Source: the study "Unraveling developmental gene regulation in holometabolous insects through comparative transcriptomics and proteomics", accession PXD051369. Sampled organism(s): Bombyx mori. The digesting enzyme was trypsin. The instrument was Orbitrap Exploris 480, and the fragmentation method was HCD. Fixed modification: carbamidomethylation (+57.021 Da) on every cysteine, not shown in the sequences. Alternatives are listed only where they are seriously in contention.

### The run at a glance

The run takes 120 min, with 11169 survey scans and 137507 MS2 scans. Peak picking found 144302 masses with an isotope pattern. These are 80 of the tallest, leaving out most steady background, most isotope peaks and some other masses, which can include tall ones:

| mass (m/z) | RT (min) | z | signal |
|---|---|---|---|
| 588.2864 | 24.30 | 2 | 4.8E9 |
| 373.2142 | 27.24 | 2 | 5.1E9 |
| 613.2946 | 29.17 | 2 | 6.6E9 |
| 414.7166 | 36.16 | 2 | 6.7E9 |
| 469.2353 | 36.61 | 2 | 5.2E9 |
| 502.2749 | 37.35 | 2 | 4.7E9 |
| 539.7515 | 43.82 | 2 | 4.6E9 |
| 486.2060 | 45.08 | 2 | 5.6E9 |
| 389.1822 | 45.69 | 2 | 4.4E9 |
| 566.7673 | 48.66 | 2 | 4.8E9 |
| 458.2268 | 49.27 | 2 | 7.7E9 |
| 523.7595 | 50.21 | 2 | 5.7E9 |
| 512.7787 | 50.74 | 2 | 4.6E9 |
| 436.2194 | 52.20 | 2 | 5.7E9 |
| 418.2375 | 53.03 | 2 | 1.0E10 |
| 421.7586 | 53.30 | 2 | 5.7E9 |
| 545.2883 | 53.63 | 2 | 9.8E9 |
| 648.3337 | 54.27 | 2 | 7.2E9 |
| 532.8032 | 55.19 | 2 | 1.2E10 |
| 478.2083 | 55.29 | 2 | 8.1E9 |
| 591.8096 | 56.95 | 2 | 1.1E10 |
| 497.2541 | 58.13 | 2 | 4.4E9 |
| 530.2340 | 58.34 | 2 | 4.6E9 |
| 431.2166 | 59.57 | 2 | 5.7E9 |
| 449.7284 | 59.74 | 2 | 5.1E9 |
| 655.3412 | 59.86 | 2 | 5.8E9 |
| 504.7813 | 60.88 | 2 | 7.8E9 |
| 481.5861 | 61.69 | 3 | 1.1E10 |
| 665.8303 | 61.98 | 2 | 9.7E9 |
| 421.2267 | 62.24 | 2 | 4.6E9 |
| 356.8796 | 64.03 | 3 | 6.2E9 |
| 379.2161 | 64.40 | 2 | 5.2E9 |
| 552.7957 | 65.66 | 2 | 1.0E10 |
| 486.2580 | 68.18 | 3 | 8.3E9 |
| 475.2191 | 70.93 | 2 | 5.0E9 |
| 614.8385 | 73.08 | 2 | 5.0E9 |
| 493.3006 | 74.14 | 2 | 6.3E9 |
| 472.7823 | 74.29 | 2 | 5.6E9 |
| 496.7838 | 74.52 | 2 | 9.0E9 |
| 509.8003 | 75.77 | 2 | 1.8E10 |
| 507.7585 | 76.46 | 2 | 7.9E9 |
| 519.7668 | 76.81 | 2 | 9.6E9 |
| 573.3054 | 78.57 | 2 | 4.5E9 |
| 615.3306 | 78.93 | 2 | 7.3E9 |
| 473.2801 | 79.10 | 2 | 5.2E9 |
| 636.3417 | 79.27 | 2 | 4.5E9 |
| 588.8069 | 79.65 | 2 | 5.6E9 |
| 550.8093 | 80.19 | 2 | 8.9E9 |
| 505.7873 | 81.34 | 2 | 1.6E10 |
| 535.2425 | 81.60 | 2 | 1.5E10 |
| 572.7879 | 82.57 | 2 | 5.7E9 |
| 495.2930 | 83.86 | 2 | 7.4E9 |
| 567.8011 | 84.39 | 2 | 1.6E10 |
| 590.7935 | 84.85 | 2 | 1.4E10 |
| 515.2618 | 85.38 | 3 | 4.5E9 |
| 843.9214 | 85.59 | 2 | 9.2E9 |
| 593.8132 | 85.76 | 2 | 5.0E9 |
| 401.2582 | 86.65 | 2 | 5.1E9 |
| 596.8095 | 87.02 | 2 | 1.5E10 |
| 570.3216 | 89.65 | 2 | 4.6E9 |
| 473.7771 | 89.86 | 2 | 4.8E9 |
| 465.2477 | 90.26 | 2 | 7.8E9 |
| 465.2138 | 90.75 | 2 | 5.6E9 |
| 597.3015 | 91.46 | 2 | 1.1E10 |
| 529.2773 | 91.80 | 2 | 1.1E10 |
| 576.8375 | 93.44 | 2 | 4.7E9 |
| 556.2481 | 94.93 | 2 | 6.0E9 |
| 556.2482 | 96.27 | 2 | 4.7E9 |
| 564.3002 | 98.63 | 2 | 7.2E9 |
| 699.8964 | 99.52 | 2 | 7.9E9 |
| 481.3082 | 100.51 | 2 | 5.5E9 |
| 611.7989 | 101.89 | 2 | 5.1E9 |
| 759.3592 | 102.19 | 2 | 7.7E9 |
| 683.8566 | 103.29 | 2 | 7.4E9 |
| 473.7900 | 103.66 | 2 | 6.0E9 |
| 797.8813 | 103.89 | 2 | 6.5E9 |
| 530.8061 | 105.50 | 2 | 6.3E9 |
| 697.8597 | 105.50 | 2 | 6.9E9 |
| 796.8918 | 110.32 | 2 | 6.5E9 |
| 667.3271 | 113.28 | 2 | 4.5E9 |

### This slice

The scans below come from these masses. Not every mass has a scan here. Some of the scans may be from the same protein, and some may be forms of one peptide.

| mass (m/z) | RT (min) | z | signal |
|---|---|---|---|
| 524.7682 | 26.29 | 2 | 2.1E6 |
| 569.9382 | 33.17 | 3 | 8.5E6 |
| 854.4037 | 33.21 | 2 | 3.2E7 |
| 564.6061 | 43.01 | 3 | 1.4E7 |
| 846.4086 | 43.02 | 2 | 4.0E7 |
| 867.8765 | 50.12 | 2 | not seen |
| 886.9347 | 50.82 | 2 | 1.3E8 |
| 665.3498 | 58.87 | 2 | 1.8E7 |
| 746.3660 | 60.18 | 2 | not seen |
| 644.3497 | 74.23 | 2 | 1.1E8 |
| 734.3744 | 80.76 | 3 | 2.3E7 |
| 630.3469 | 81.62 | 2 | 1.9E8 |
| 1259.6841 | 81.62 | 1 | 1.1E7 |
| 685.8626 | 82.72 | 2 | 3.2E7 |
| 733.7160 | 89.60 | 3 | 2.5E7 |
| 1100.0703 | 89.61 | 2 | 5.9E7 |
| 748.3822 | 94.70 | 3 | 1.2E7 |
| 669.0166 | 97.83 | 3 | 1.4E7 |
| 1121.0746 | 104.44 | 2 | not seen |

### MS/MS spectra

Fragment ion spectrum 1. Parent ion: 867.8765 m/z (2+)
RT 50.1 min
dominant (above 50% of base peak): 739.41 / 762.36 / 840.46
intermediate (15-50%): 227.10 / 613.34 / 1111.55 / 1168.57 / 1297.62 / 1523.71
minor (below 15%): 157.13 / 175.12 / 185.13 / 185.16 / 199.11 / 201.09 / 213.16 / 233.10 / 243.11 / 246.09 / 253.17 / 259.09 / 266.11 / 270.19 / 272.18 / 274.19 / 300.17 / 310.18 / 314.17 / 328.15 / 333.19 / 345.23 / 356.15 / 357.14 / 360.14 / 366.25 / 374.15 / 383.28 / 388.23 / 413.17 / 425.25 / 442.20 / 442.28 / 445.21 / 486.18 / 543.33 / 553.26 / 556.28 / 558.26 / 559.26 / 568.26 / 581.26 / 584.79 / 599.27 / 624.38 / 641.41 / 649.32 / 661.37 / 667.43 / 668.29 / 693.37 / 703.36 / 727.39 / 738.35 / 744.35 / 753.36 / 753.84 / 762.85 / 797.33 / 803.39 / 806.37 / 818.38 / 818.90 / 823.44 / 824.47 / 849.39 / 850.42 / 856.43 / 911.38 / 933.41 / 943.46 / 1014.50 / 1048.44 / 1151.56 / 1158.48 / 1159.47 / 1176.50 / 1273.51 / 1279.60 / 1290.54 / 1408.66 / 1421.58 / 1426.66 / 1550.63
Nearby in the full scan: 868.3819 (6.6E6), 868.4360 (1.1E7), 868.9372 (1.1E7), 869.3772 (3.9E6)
Ranking:
1) LAEMNQDDDCTPAVR (near certain)
Protein: Major facilitator superfamily associated domain-containing protein (A0A8R2LZN8)
Peaks accounted for: 157.13 a2 | 175.12 y1 | 185.13 b2 | 274.19 y2 | 314.17 b3 | 345.23 y3 | 425.25 y4-NH3 | 442.28 y4 | 445.21 b4 | 543.33 y5 | 559.26 b5 | 703.36 y6 | 818.38 y7 | 933.41 y8 | 1048.44 y9 | 1158.48 y10-H2O | 1159.47 y10-NH3 | 1176.50 y10 | 1273.51 y11-NH3 | 1290.54 y11 | 1421.58 y12 | 1550.63 y13
Probable second peptide in the scan: VIPEEGPASENPQNVR (2+, m/z 868.43): 213.16 b2 | 388.23 y3 | 613.34 y5 | 727.39 y6 | 856.43 y7 | 943.46 y8 | 1014.50 y9 | 1111.55 y10 | 1168.57 y11 | 1297.62 y12 | 1426.66 y13 | 1523.71 y14

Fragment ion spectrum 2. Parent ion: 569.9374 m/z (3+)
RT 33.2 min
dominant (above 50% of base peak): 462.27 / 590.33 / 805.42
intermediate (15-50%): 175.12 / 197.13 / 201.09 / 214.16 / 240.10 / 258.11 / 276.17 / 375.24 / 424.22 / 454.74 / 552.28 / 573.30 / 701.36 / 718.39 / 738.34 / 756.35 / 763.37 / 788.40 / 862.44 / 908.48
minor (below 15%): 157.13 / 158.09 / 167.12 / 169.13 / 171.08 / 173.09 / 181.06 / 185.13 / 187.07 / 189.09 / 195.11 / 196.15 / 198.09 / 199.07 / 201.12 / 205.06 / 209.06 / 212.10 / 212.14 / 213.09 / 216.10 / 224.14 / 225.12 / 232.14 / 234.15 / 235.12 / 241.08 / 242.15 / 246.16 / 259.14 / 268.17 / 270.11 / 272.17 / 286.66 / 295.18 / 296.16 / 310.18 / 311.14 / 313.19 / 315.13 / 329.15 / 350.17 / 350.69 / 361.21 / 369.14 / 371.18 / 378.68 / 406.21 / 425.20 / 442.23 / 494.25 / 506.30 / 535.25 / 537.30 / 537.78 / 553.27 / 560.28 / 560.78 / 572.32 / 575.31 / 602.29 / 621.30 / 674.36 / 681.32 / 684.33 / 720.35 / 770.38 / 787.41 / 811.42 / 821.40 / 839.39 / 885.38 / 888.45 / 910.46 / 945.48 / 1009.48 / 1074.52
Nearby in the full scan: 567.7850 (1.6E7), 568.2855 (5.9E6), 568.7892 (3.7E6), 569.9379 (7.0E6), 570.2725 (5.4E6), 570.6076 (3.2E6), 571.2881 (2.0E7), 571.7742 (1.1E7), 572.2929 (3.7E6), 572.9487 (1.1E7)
Ranking:
1) QLAEQEGM(+15.99)SQQSVTR (near certain)
Protein: Paramyosin (100174848, B3VTP0)
Peaks accounted for: 157.13 int. LA-CO | 158.09 y1-NH3 | 173.09 int. AE-CO | 175.12 y1 | 185.13 int. LA | 187.07 int. EG | 198.09 int. SQ-H2O | 201.09 int. AE | 201.12 int. VT | 205.06 int. GM(+15.99) | 214.16 a2 | 216.10 int. SQ | 224.14 b2-H2O | 225.12 b2-NH3 | 240.10 int. EQ-H2O | 242.15 b2 | 258.11 int. EQ | 259.14 y2-NH3 | 276.17 y2 | 286.66 y5-H2O++ | 295.18 b3-H2O | 296.16 b3-NH3 | 311.14 int. AEQ-H2O | 313.19 b3 | 315.13 int. QEG | 329.15 int. AEQ | 350.69 y6-H2O++ | 424.22 b4-H2O | 425.20 b4-NH3 | 442.23 b4 | 462.27 y4 | 552.28 b5-H2O | 572.32 y5-H2O | 573.30 y5-NH3 | 590.33 y5 | 681.32 b6-H2O | 701.36 y6-NH3 | 718.39 y6 | 738.34 b7-H2O | 756.35 b7 | 787.41 y7-H2O | 788.40 y7-NH3 | 805.42 y7 | 885.38 b8-H2O | 888.45 y8-CH4SO | 945.48 y9-CH4SO | 1009.48 y9 | 1074.52 y10-CH4SO

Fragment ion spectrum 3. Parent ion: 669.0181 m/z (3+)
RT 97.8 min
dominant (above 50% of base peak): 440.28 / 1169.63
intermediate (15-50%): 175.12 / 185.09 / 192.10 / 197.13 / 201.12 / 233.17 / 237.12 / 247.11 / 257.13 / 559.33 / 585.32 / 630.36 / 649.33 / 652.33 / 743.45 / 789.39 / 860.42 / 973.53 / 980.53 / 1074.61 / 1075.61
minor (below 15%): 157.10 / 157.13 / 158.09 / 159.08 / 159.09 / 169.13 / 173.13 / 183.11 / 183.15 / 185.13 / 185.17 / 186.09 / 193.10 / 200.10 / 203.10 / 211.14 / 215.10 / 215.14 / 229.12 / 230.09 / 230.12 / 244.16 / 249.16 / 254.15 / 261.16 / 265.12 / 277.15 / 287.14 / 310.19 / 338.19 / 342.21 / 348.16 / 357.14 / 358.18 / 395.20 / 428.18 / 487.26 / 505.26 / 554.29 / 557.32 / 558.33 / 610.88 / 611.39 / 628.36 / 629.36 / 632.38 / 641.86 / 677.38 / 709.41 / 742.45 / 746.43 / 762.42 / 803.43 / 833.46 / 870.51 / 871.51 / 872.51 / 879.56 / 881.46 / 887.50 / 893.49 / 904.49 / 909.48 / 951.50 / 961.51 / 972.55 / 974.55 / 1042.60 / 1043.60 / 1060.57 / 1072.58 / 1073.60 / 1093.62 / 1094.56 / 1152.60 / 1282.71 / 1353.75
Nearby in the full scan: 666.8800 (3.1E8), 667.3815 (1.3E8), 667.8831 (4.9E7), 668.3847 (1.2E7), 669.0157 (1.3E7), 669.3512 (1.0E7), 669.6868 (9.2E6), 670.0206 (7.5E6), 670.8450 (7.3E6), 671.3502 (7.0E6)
Ranking:
1) YTTTGQALPVIAHFCLGR (near certain)
Protein: Major facilitator superfamily associated domain-containing protein (A0A8R2LZN8)
Peaks accounted for: 158.09 y1-NH3 | 237.12 a2 | 247.11 b2-H2O | 257.13 int. GQA | 265.12 b2 | 287.14 int. TGQ | 348.16 b3-H2O | 358.18 int. TGQA | 395.20 y6++ | 487.26 y8++ | 505.26 y4 | 585.32 y10++ | 641.86 y11++ | 652.33 y5 | 677.38 y12++ | 789.39 y6 | 860.42 y7 | 1072.58 y9 | 1152.60 y10-NH3 | 1169.63 y10 | 1282.71 y11 | 1353.75 y12

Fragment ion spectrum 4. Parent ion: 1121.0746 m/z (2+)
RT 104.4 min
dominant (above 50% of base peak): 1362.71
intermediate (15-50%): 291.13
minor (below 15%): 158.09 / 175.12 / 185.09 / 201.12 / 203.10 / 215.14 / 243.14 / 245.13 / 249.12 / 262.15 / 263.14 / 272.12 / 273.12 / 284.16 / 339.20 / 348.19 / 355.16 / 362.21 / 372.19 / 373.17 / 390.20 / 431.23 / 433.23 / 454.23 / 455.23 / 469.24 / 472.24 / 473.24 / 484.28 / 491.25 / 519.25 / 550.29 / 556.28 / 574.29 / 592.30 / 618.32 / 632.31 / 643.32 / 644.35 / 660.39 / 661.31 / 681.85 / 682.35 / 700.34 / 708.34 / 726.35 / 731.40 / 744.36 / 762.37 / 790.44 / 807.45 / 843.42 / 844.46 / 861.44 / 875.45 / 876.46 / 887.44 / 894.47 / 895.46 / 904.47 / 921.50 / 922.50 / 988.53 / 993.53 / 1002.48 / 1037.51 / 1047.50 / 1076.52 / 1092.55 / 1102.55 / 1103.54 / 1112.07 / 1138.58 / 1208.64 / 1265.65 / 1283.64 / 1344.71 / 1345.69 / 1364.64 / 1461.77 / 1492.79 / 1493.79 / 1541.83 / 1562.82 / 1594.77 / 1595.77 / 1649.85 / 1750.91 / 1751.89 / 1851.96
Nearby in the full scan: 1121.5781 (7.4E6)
Ranking:
1) (+42.01)-TFVTTSTVPGSQVYLVQESR (very likely)
Protein: Paramyosin (100174848, B3VTP0)
Peaks accounted for: 158.09 y1-NH3 | 175.12 y1 | 185.09 int. TT-H2O | 201.12 int. VT | 203.10 int. TT | 245.13 y2-NH3 | 262.15 y2 | 263.14 a2 | 273.12 b2-H2O | 291.13 b2 | 348.19 int. FVT | 362.21 a3 | 372.19 b3-H2O | 390.20 b3 | 469.24 int. PGSQV | 473.24 b4-H2O | 491.25 b4 | 519.25 y4 | 574.29 b5-H2O | 592.30 b5 | 618.32 y5 | 661.31 b6-H2O | 681.85 y12++ | 731.40 y6 | 762.37 b7-H2O | 861.44 b8-H2O | 876.46 y7-H2O | 894.47 y7 | 993.53 y8 | 1102.55 b11-H2O | 1112.07 parent-H2O++ | 1208.64 y10 | 1265.65 y11 | 1344.71 y12-H2O | 1345.69 y12-NH3 | 1362.71 y12 | 1461.77 y13 | 1562.82 y14 | 1649.85 y15 | 1750.91 y16 | 1851.96 y17

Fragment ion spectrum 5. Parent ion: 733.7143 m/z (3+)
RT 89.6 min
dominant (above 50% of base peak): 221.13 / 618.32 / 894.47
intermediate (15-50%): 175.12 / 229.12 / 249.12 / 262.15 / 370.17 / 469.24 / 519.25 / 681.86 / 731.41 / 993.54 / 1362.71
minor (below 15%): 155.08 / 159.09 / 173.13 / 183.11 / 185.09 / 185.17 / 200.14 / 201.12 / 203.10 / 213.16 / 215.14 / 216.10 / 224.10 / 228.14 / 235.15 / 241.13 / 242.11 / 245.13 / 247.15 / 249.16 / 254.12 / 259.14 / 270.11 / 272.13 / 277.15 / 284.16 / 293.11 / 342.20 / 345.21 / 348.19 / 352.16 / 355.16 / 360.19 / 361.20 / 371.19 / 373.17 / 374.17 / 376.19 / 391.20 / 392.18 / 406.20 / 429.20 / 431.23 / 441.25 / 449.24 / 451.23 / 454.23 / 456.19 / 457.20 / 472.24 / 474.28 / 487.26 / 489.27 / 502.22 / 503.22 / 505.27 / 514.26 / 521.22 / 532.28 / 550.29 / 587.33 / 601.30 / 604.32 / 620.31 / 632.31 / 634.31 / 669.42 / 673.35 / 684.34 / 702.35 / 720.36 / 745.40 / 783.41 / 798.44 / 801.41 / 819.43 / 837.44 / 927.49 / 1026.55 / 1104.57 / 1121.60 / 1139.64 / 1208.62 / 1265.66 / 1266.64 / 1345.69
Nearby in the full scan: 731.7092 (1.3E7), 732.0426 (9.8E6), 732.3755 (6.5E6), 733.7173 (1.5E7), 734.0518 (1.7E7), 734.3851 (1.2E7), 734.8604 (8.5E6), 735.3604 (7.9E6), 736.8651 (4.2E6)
Compared with scan 4, the neutral mass is about 42.01 Da lighter. Recurring here: that scan's y4, y5, y6, y7, y8, y11, y12 and y12++. Moved by the same mass: scan 4's b2 to 249.12, b3 to 348.19, b4 to 449.24, b5 to 550.29.
Ranking:
1) TFVTTSTVPGSQVYLVQESR (near certain)
Protein: Paramyosin (100174848, B3VTP0)
Peaks accounted for: 155.08 int. PG | 173.13 int. VT-CO | 175.12 y1 | 183.11 int. VT-H2O | 185.09 int. TT-H2O | 185.17 int. LV-CO | 200.14 int. QV-CO | 201.12 int. VT | 203.10 int. TT | 213.16 int. LV | 216.10 int. SQ | 221.13 a2 | 224.10 int. PGS-H2O | 228.14 int. QV | 242.11 int. PGS | 245.13 y2-NH3 | 247.15 int. FV | 249.12 b2 | 249.16 int. YL-CO | 262.15 y2 | 277.15 int. YL | 348.19 b3 | 370.17 int. PGSQ | 391.20 y3 | 431.23 b4-H2O | 449.24 b4 | 469.24 int. PGSQV | 502.22 y4-NH3 | 519.25 y4 | 532.28 b5-H2O | 550.29 b5 | 601.30 y5-NH3 | 618.32 y5 | 673.35 y12-NH3++ | 681.86 y12++ | 720.36 b7-H2O | 731.41 y6 | 819.43 b8-H2O | 837.44 b8 | 894.47 y7 | 993.54 y8 | 1104.57 y9-NH3 | 1121.60 y9 | 1265.66 y11 | 1362.71 y12

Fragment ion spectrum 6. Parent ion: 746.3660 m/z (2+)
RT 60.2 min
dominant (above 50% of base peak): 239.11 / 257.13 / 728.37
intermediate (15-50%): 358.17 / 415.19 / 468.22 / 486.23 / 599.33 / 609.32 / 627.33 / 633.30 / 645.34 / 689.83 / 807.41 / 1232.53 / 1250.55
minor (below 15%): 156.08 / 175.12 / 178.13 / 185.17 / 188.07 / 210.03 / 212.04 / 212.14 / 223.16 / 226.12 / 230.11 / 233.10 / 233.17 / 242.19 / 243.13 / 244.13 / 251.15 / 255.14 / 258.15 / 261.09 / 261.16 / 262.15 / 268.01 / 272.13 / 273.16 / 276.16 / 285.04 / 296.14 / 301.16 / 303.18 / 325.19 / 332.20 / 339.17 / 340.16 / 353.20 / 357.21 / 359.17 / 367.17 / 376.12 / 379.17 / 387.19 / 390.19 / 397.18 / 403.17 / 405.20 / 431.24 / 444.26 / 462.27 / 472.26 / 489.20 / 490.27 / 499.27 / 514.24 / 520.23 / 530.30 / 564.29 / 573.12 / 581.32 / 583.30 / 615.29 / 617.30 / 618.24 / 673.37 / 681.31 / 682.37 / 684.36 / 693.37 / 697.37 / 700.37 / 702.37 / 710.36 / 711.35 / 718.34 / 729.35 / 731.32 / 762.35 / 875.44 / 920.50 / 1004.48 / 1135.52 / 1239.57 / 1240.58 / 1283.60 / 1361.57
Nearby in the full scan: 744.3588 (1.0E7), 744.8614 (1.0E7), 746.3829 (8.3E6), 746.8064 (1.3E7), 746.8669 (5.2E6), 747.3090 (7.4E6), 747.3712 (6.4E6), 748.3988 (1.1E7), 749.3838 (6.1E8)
Ranking:
1) IKDMELELDEEK (near certain)
Protein: Paramyosin (100174848, B3VTP0)
Peaks accounted for: 242.19 b2 | 258.15 y2-H2O | 357.21 b3 | 387.19 y3-H2O | 405.20 y3 | 520.23 y4 | 617.30 b5 | 681.31 y11-NH3++ | 689.83 y11++ | 762.35 y6 | 875.44 y7 | 1004.48 y8 | 1135.52 y9 | 1232.53 y10-H2O | 1250.55 y10

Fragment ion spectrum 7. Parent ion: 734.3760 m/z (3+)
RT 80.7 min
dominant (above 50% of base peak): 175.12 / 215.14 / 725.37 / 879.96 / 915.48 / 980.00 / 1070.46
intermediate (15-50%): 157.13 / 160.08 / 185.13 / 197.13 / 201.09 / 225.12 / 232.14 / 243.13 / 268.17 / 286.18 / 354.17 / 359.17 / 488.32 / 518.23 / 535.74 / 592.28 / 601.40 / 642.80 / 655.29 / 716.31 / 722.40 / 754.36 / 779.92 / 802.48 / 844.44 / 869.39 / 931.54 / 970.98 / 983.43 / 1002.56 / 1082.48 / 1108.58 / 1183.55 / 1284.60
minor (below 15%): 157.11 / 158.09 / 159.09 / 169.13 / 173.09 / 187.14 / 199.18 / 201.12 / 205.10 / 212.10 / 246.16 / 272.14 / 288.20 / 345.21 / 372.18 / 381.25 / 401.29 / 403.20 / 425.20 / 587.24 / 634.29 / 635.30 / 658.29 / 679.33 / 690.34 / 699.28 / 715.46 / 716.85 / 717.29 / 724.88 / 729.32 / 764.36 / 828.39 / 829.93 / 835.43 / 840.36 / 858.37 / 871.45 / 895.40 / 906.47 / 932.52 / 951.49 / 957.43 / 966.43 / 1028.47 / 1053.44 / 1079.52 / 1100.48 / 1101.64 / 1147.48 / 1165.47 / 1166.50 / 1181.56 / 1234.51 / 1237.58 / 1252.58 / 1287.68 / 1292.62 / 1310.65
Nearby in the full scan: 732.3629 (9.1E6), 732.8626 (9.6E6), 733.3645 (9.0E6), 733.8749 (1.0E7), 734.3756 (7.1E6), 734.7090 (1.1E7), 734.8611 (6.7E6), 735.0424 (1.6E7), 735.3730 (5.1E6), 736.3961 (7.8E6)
Ranking:
1) ELEAAEDRADVAESNLSLIR (near certain)
Protein: Paramyosin (100174848, B3VTP0)
Peaks accounted for: 157.11 y1-H2O | 158.09 y1-NH3 | 173.09 int. EA-CO | 175.12 y1 | 201.09 int. EA | 201.12 int. LS | 215.14 a2 | 225.12 b2-H2O | 243.13 b2 | 272.14 int. DR | 288.20 y2 | 354.17 b3-H2O | 372.18 b3 | 401.29 y3 | 425.20 b4-H2O | 488.32 y4 | 601.40 y5 | 722.40 y13++ | 779.92 y14++ | 802.48 y7 | 835.43 y15-H2O++ | 844.44 y15++ | 879.96 y16++ | 906.47 y17-H2O++ | 915.48 y17++ | 970.98 y18-H2O++ | 980.00 y18++ | 1002.56 y9 | 1082.48 b10-H2O | 1100.48 b10 | 1252.58 b12-H2O | 1287.68 y12
Probable second peptide in the scan: RSDYELMALVNR (2+, m/z 733.88): 359.17 b3 | 764.36 b6 | 895.40 b7 | 966.43 b8 | 1079.52 b9 | 1108.58 y9 | 1310.65 y11

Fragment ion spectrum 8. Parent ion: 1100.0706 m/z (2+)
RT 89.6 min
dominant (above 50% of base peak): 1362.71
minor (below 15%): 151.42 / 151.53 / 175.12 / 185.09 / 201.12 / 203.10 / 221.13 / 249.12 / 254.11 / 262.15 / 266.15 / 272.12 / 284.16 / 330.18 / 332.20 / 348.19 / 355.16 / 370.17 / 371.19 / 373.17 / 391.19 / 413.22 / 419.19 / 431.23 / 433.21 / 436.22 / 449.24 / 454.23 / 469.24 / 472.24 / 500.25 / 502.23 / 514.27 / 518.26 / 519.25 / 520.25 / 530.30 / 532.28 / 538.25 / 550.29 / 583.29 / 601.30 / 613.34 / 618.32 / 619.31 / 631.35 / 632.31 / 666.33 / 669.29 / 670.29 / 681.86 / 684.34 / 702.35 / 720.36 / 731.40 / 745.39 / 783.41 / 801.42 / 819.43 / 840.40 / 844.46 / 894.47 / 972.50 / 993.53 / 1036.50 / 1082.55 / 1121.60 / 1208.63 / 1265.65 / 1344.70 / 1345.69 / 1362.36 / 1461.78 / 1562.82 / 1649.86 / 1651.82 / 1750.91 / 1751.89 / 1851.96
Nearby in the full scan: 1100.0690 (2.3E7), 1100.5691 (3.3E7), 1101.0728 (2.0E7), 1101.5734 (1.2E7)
Same neutral mass as scan 5, in a different charge state and at about the same time. The peaks in common include scan 5's y5, y6, y7, y8, y9, y11, y12 and y12++.
Ranking:
1) TFVTTSTVPGSQVYLVQESR (near certain)
Protein: Paramyosin (100174848, B3VTP0)
Peaks accounted for: 175.12 y1 | 185.09 int. TT-H2O | 201.12 int. VT | 203.10 int. TT | 221.13 a2 | 249.12 b2 | 262.15 y2 | 330.18 b3-H2O | 348.19 b3 | 370.17 int. PGSQ | 391.19 y3 | 431.23 b4-H2O | 449.24 b4 | 469.24 int. PGSQV | 502.23 y4-NH3 | 519.25 y4 | 532.28 b5-H2O | 550.29 b5 | 601.30 y5-NH3 | 618.32 y5 | 619.31 b6-H2O | 632.31 int. PGSQVY | 681.86 y12++ | 720.36 b7-H2O | 731.40 y6 | 819.43 b8-H2O | 894.47 y7 | 993.53 y8 | 1121.60 y9 | 1208.63 y10 | 1265.65 y11 | 1344.70 y12-H2O | 1345.69 y12-NH3 | 1362.71 y12 | 1461.78 y13 | 1562.82 y14 | 1649.86 y15 | 1750.91 y16 | 1851.96 y17

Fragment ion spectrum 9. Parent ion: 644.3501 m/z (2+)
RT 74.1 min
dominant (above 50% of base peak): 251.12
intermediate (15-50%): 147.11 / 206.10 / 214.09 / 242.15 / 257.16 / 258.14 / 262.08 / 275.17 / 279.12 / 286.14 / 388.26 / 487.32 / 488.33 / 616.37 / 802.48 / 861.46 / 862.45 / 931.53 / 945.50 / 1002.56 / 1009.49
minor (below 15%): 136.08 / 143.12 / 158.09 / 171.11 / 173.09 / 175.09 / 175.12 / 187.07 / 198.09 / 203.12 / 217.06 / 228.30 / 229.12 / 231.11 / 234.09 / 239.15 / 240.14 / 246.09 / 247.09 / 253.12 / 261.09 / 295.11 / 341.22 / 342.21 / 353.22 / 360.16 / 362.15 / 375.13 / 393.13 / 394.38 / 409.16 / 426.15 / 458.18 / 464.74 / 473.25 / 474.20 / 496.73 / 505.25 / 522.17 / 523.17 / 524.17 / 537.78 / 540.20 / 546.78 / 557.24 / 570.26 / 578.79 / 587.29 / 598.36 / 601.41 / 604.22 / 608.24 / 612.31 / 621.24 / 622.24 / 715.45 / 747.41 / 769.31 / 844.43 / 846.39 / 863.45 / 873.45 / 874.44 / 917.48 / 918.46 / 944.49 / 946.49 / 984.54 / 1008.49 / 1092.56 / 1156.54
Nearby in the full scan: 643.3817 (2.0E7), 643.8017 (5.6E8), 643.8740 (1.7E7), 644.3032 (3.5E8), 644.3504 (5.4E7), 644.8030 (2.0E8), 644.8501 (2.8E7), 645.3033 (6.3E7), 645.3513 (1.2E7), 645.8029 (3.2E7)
Compared with scan 7, this peptide measures about 913.42 Da lighter. Recurring here: that scan's y1, y4, y5, y7 and y9.
Ranking:
1) ADVAESNLSLIR (near certain)
Protein: Paramyosin (100174848, B3VTP0)
Peaks accounted for: 158.09 y1-NH3 | 175.12 y1 | 187.07 b2 | 258.14 a3 | 286.14 b3 | 488.33 y4 | 601.41 y5 | 715.45 y6 | 802.48 y7 | 931.53 y8 | 984.54 y9-H2O | 1002.56 y9
Probable second peptide in the scan: MFM(+15.99)NMEVLQK (2+, m/z 643.80): 147.11 y1 | 275.17 y2 | 279.12 b2 | 388.26 y3 | 426.15 b3 | 487.32 y4 | 540.20 b4 | 616.37 y5 | 747.41 y6 | 861.46 y7 | 1008.49 y8

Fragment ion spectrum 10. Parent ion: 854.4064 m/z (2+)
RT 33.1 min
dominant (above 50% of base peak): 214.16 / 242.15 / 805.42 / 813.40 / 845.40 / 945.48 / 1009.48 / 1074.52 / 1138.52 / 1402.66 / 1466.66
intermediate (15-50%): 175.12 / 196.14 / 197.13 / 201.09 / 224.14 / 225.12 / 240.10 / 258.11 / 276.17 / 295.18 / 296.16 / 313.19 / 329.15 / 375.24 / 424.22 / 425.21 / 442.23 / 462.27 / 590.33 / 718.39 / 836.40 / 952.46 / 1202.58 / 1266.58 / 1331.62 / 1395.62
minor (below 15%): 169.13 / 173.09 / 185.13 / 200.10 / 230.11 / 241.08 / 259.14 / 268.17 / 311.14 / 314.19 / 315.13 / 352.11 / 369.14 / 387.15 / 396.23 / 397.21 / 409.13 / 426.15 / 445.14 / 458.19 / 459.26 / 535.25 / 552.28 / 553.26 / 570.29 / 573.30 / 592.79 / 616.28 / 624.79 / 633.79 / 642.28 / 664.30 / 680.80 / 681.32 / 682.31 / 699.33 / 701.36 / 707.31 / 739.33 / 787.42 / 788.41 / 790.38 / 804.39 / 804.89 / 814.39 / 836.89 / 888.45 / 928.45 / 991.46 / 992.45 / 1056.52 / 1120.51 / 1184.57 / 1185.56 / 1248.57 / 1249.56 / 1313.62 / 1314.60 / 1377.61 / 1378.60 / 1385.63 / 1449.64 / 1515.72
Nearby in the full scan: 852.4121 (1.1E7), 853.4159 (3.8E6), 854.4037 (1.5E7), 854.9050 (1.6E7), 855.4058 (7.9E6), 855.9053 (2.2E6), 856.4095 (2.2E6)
The same neutral mass as scan 2, at another charge and at about the same time. The peaks in common include that scan's b4, y1, y2, y4, y5, y6, y7 and y9.
Ranking:
1) QLAEQEGM(+15.99)SQQSVTR (near certain)
Protein: Paramyosin (100174848, B3VTP0)
Peaks accounted for: 173.09 int. AE-CO | 175.12 y1 | 185.13 int. LA | 201.09 int. AE | 214.16 a2 | 224.14 b2-H2O | 225.12 b2-NH3 | 230.11 int. EQ-CO | 240.10 int. EQ-H2O | 242.15 b2 | 258.11 int. EQ | 259.14 y2-NH3 | 276.17 y2 | 295.18 b3-H2O | 296.16 b3-NH3 | 311.14 int. AEQ-H2O | 313.19 b3 | 315.13 int. QEG | 329.15 int. AEQ | 369.14 int. EQE-H2O | 375.24 y3 | 387.15 int. EQE | 424.22 b4-H2O | 425.21 b4-NH3 | 442.23 b4 | 458.19 int. AEQE | 462.27 y4 | 552.28 b5-H2O | 553.26 b5-NH3 | 570.29 b5 | 573.30 y5-NH3 | 590.33 y5 | 624.79 y11-H2O++ | 633.79 y11++ | 681.32 b6-H2O | 682.31 b6-NH3 | 699.33 b6 | 701.36 y6-NH3 | 718.39 y6 | 739.33 b7-NH3 | 790.38 y14++ | 805.42 y7 | 845.40 parent-H2O++ | 888.45 y8-CH4SO | 945.48 y9-CH4SO | 952.46 y8 | 991.46 y9-H2O | 992.45 y9-NH3 | 1009.48 y9 | 1074.52 y10-CH4SO | 1120.51 y10-H2O | 1138.52 y10 | 1202.58 y11-CH4SO | 1248.57 y11-H2O | 1249.56 y11-NH3 | 1266.58 y11 | 1331.62 y12-CH4SO | 1377.61 y12-H2O | 1378.60 y12-NH3 | 1395.62 y12 | 1402.66 y13-CH4SO | 1449.64 y13-NH3 | 1466.66 y13

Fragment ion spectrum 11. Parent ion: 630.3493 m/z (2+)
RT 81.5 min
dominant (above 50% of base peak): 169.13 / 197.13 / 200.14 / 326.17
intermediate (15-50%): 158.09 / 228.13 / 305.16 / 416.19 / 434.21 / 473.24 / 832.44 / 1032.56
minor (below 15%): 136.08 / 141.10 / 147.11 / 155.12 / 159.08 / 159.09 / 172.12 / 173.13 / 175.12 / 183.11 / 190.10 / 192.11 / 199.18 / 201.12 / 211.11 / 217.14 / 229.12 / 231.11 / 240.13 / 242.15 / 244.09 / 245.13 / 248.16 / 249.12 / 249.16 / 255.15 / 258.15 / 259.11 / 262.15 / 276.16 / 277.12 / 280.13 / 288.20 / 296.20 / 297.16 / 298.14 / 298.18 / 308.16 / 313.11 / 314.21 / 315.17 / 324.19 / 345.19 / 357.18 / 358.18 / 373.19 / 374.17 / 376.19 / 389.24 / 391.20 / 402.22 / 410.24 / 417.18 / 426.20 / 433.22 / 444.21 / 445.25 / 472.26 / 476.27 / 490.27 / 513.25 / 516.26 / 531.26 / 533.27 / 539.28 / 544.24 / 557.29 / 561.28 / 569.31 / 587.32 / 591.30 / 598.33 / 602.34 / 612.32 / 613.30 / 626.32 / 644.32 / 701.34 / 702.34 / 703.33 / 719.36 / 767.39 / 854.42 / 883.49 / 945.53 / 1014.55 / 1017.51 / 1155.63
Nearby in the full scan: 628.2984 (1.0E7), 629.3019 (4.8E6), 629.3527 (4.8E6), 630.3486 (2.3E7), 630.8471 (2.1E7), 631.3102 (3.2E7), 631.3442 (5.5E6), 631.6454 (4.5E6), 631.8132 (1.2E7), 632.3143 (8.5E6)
Ranking:
1) NISLLQDSLEK (near certain)
Protein: Paramyosin (100174848, B3VTP0)
Peaks accounted for: 147.11 y1 | 200.14 a2 | 211.11 b2-NH3 | 228.13 b2 | 258.15 y2-H2O | 276.16 y2 | 296.20 int. ISL-H2O | 297.16 b3-H2O | 298.14 b3-NH3 | 314.21 int. ISL | 315.17 b3 | 357.18 int. LQD | 389.24 y3 | 410.24 b4-H2O | 444.21 int. LQDS | 476.27 y4 | 591.30 y5 | 701.34 y6-H2O | 702.34 y6-NH3 | 719.36 y6 | 767.39 b7-NH3 | 832.44 y7 | 854.42 b8-NH3 | 945.53 y8 | 1014.55 y9-H2O | 1032.56 y9

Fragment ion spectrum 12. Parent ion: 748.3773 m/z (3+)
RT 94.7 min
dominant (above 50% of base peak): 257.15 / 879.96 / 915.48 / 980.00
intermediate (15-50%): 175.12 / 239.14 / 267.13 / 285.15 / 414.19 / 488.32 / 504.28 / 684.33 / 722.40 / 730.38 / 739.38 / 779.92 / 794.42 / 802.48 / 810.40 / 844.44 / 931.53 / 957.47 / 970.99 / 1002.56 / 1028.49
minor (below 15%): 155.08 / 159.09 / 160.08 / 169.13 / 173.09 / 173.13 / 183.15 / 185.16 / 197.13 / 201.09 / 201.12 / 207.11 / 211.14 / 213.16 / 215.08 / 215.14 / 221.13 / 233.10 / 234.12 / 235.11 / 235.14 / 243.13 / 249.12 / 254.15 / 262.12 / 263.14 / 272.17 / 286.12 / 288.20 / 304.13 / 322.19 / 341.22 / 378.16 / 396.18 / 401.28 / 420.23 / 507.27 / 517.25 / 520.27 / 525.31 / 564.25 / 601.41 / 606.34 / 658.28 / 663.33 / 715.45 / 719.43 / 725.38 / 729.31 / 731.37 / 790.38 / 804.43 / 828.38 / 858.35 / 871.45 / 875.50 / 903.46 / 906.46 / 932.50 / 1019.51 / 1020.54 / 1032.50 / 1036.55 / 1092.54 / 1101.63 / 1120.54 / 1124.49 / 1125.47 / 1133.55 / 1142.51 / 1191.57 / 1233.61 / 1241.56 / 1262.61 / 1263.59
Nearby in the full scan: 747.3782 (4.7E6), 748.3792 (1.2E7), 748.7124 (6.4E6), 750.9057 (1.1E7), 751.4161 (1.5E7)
Against scan 7, this peptide measures about 42.00 Da heavier. The peaks in common include that scan's y7, y9, y13++, y14++, y15++, y16++, y17++ and y18++. Moved by the same mass: that scan's b2 to 285.15, b3 to 414.19, b10 to 1142.51.
Ranking:
1) (+42.01)-ELEAAEDRADVAESNLSLIR (very likely)
Protein: Paramyosin (100174848, B3VTP0)
Peaks accounted for: 173.09 int. EA-CO | 173.13 int. LS-CO | 175.12 y1 | 201.09 int. EA | 201.12 int. LS | 215.14 int. LE-CO | 243.13 int. LE | 257.15 a2 | 267.13 b2-H2O | 285.15 b2 | 288.20 y2 | 396.18 b3-H2O | 401.28 y3 | 414.19 b3 | 488.32 y4 | 601.41 y5 | 715.45 y6 | 722.40 y13++ | 779.92 y14++ | 802.48 y7 | 844.44 y15++ | 871.45 y16-NH3++ | 879.96 y16++ | 906.46 y17-H2O++ | 915.48 y17++ | 931.53 y8 | 970.99 y18-H2O++ | 980.00 y18++ | 1002.56 y9 | 1036.55 y19++ | 1101.63 y10 | 1124.49 b10-H2O | 1125.47 b10-NH3 | 1142.51 b10 | 1241.56 b11

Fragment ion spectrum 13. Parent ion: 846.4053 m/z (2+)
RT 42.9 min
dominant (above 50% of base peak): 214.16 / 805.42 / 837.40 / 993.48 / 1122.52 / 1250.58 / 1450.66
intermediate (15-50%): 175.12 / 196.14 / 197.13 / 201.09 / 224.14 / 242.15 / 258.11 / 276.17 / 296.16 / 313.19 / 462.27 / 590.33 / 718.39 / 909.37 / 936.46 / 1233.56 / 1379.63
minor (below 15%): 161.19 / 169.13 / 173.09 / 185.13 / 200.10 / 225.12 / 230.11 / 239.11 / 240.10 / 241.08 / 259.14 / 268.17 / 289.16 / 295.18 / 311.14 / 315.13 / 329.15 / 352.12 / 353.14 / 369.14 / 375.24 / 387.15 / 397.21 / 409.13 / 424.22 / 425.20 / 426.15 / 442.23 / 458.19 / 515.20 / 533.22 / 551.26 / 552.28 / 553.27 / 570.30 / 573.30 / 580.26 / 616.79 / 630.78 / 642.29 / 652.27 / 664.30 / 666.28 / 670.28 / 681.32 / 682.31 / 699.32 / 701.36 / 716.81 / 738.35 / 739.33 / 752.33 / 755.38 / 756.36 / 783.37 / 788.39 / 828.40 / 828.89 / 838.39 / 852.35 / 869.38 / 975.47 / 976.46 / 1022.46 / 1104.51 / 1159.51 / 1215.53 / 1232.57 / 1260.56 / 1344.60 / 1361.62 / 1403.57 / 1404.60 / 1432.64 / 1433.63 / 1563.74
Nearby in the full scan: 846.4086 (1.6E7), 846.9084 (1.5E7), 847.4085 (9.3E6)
Against scan 2, this peptide measures about 15.99 Da lighter. Shared peaks include scan 2's b4, b7, y1, y2, y4, y5, y6 and y7. Moved by the same mass: that scan's y9 to 993.48.
Ranking:
1) QLAEQEGMSQQSVTR (near certain)
Protein: Paramyosin (100174848, B3VTP0)
Peaks accounted for: 173.09 int. AE-CO | 175.12 y1 | 185.13 int. LA | 201.09 int. AE | 214.16 a2 | 224.14 b2-H2O | 225.12 b2-NH3 | 230.11 int. EQ-CO | 240.10 int. EQ-H2O | 242.15 b2 | 258.11 int. EQ | 259.14 y2-NH3 | 276.17 y2 | 295.18 b3-H2O | 296.16 b3-NH3 | 311.14 int. AEQ-H2O | 313.19 b3 | 315.13 int. QEG | 329.15 int. AEQ | 369.14 int. EQE-H2O | 375.24 y3 | 387.15 int. EQE | 424.22 b4-H2O | 425.20 b4-NH3 | 442.23 b4 | 458.19 int. AEQE | 462.27 y4 | 552.28 b5-H2O | 553.27 b5-NH3 | 573.30 y5-NH3 | 590.33 y5 | 616.79 y11-H2O++ | 681.32 b6-H2O | 682.31 b6-NH3 | 701.36 y6-NH3 | 718.39 y6 | 738.35 b7-H2O | 739.33 b7-NH3 | 756.36 b7 | 788.39 y7-NH3 | 805.42 y7 | 837.40 parent-H2O++ | 869.38 b8-H2O | 936.46 y8 | 975.47 y9-H2O | 976.46 y9-NH3 | 993.48 y9 | 1104.51 y10-H2O | 1122.52 y10 | 1232.57 y11-H2O | 1233.56 y11-NH3 | 1250.58 y11 | 1361.62 y12-H2O | 1379.63 y12 | 1432.64 y13-H2O | 1433.63 y13-NH3 | 1450.66 y13 | 1563.74 y14

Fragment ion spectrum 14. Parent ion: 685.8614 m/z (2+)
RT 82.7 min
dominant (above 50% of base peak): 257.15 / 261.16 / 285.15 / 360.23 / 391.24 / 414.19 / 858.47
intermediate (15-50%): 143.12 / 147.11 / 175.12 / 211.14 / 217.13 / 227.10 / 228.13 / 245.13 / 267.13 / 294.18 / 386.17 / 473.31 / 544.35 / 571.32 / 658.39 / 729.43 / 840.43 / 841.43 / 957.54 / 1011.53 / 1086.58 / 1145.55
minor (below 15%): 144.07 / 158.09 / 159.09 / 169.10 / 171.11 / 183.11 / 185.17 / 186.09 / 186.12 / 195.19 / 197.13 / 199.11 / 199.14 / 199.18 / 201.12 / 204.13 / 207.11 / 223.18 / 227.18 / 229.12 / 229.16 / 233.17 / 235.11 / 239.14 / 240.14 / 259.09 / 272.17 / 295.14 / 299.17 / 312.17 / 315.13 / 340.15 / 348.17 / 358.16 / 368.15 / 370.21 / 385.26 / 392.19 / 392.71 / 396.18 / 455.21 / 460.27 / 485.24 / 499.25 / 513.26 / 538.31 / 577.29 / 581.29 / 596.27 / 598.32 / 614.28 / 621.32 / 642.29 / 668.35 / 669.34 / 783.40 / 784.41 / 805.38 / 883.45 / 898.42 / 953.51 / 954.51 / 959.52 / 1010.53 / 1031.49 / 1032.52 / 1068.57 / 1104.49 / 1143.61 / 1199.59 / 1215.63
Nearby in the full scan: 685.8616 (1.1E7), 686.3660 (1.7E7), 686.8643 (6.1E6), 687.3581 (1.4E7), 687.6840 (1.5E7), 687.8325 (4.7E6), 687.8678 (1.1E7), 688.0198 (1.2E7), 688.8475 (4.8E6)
Ranking:
1) (+42.01)-LEEVEANAIVGGK (likely)
Protein: Paramyosin (100174848, B3VTP0), if the peptide is right
Peaks accounted for: 147.11 y1 | 158.09 int. AN-CO | 186.09 int. AN | 186.12 y2-H2O | 204.13 y2 | 257.15 a2 | 259.09 int. EE | 261.16 y3 | 267.13 b2-H2O | 285.15 b2 | 299.17 int. NAI | 315.13 int. EAN | 340.15 int. EEV-H2O | 358.16 int. EEV | 360.23 y4 | 370.21 int. ANAI | 386.17 int. EANA | 396.18 b3-H2O | 414.19 b3 | 473.31 y5 | 513.26 b4 | 544.35 y6 | 658.39 y7 | 729.43 y8 | 858.47 y9 | 898.42 b8 | 957.54 y10 | 1068.57 y11-H2O | 1086.58 y11 | 1215.63 y12

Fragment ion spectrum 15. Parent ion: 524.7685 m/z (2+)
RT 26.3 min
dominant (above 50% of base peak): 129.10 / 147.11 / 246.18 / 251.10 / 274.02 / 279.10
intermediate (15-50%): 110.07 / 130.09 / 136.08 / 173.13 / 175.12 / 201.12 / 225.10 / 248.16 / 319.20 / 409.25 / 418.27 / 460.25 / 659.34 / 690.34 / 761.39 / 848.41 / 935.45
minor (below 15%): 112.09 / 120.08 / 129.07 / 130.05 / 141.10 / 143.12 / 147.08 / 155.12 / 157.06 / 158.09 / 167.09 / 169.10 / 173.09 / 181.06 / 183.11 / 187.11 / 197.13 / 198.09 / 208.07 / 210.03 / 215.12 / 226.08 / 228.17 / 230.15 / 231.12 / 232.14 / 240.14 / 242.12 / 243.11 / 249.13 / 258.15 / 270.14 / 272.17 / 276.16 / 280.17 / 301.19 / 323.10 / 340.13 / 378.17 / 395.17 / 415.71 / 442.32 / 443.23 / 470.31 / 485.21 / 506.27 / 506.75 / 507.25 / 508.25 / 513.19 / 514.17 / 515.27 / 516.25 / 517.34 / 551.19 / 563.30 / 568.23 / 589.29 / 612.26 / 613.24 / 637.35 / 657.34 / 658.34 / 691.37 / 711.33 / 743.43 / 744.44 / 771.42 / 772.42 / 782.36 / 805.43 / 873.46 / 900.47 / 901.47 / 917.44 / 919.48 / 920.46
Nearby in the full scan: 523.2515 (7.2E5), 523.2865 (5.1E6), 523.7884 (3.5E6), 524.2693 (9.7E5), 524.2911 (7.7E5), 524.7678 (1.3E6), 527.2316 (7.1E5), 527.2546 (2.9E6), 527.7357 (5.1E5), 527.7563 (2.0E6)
Ranking:
1) LSSATEPSTR (near certain)
Protein: Protein EFR3 homolog cmp44E (A0A8R2R6N3)
Peaks accounted for: 112.09 Imm-R-NH3 | 158.09 y1-NH3 | 173.13 a2 | 175.12 y1 | 183.11 b2-H2O | 201.12 b2 | 270.14 b3-H2O | 415.71 y8-H2O++ | 460.25 y4 | 516.25 parent-NH3++ | 690.34 y6 | 761.39 y7 | 848.41 y8 | 917.44 y9-H2O | 935.45 y9

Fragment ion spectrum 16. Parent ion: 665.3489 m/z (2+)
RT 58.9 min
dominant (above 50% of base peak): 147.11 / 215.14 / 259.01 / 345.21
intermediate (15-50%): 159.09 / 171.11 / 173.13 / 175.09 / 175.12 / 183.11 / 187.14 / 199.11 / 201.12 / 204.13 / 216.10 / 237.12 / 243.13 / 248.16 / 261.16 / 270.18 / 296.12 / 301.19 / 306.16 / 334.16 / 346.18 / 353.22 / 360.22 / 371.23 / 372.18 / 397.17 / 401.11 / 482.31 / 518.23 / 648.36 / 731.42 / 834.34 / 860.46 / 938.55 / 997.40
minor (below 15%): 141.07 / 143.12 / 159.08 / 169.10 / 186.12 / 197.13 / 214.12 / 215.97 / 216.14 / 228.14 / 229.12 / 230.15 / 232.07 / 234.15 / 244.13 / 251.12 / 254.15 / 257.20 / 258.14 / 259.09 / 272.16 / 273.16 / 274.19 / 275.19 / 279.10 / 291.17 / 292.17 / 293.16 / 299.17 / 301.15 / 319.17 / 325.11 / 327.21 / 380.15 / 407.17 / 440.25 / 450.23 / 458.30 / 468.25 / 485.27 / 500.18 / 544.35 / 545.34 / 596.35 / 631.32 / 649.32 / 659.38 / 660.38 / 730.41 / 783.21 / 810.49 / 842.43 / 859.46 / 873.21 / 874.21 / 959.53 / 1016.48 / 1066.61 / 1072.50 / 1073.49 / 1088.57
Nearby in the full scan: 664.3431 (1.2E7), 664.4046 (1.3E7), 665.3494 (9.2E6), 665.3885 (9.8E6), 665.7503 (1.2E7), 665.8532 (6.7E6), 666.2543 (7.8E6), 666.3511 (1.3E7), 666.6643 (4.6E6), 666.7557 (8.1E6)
Ranking:
1) LEEVEAN(+0.98)AIVGGK (near certain)
Protein: Paramyosin (100174848, B3VTP0)
Peaks accounted for: 147.11 y1 | 186.12 y2-H2O | 204.13 y2 | 215.14 a2 | 243.13 b2 | 244.13 y3-NH3 | 261.16 y3 | 360.22 y4 | 372.18 b3 | 544.35 y6 | 659.38 y7 | 730.41 y8 | 842.43 y9-NH3 | 859.46 y9

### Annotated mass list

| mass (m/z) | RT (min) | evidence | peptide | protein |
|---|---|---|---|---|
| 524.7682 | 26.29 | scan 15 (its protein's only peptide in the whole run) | LSSATEPSTR | Protein EFR3 homolog cmp44E (A0A8R2R6N3) (rests on one peptide) |
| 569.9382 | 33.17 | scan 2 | QLAEQEGM(+15.99)SQQSVTR | Paramyosin (B3VTP0) |
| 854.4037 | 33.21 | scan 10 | QLAEQEGM(+15.99)SQQSVTR | Paramyosin (B3VTP0) |
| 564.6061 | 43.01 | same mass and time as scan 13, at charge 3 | QLAEQEGMSQQSVTR | Paramyosin (B3VTP0) |
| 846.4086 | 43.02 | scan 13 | QLAEQEGMSQQSVTR | Paramyosin (B3VTP0) |
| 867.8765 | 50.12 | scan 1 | LAEMNQDDDCTPAVR | Major facilitator superfamily associated domain-containing protein (A0A8R2LZN8) |
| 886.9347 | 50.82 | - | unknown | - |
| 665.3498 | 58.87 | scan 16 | LEEVEAN(+0.98)AIVGGK | Paramyosin (B3VTP0) |
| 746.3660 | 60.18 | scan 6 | IKDMELELDEEK | Paramyosin (B3VTP0) |
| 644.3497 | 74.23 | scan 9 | ADVAESNLSLIR | Paramyosin (B3VTP0) |
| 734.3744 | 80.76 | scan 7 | ELEAAEDRADVAESNLSLIR | Paramyosin (B3VTP0) |
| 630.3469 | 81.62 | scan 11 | NISLLQDSLEK | Paramyosin (B3VTP0) |
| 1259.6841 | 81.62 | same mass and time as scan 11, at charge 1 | NISLLQDSLEK | Paramyosin (B3VTP0) |
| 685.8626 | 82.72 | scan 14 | (+42.01)-LEEVEANAIVGGK (uncertain) | Paramyosin (B3VTP0), if the peptide is right |
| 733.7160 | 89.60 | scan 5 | TFVTTSTVPGSQVYLVQESR | Paramyosin (B3VTP0) |
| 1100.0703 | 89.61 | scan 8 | TFVTTSTVPGSQVYLVQESR | Paramyosin (B3VTP0) |
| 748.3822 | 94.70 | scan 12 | (+42.01)-ELEAAEDRADVAESNLSLIR | Paramyosin (B3VTP0) |
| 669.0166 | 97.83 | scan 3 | YTTTGQALPVIAHFCLGR | Major facilitator superfamily associated domain-containing protein (A0A8R2LZN8) |
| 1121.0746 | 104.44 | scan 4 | (+42.01)-TFVTTSTVPGSQVYLVQESR | Paramyosin (B3VTP0) |

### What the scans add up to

- Scans 1 and 3: 2 peptides of Major facilitator superfamily associated domain-containing protein (A0A8R2LZN8). These scans cover residues 277-291 and 563-580 of its 670 residues.
- Scans 2, 4, 5, 6, 7, 8, 9, 10, 11, 12, 13 and 16: 7 peptides of Paramyosin (100174848, B3VTP0). These scans cover residues 723-735, 745-756, 786-796, 807-821, 828-847 and 852-871 of its 878 residues. Scan 14 may belong here too.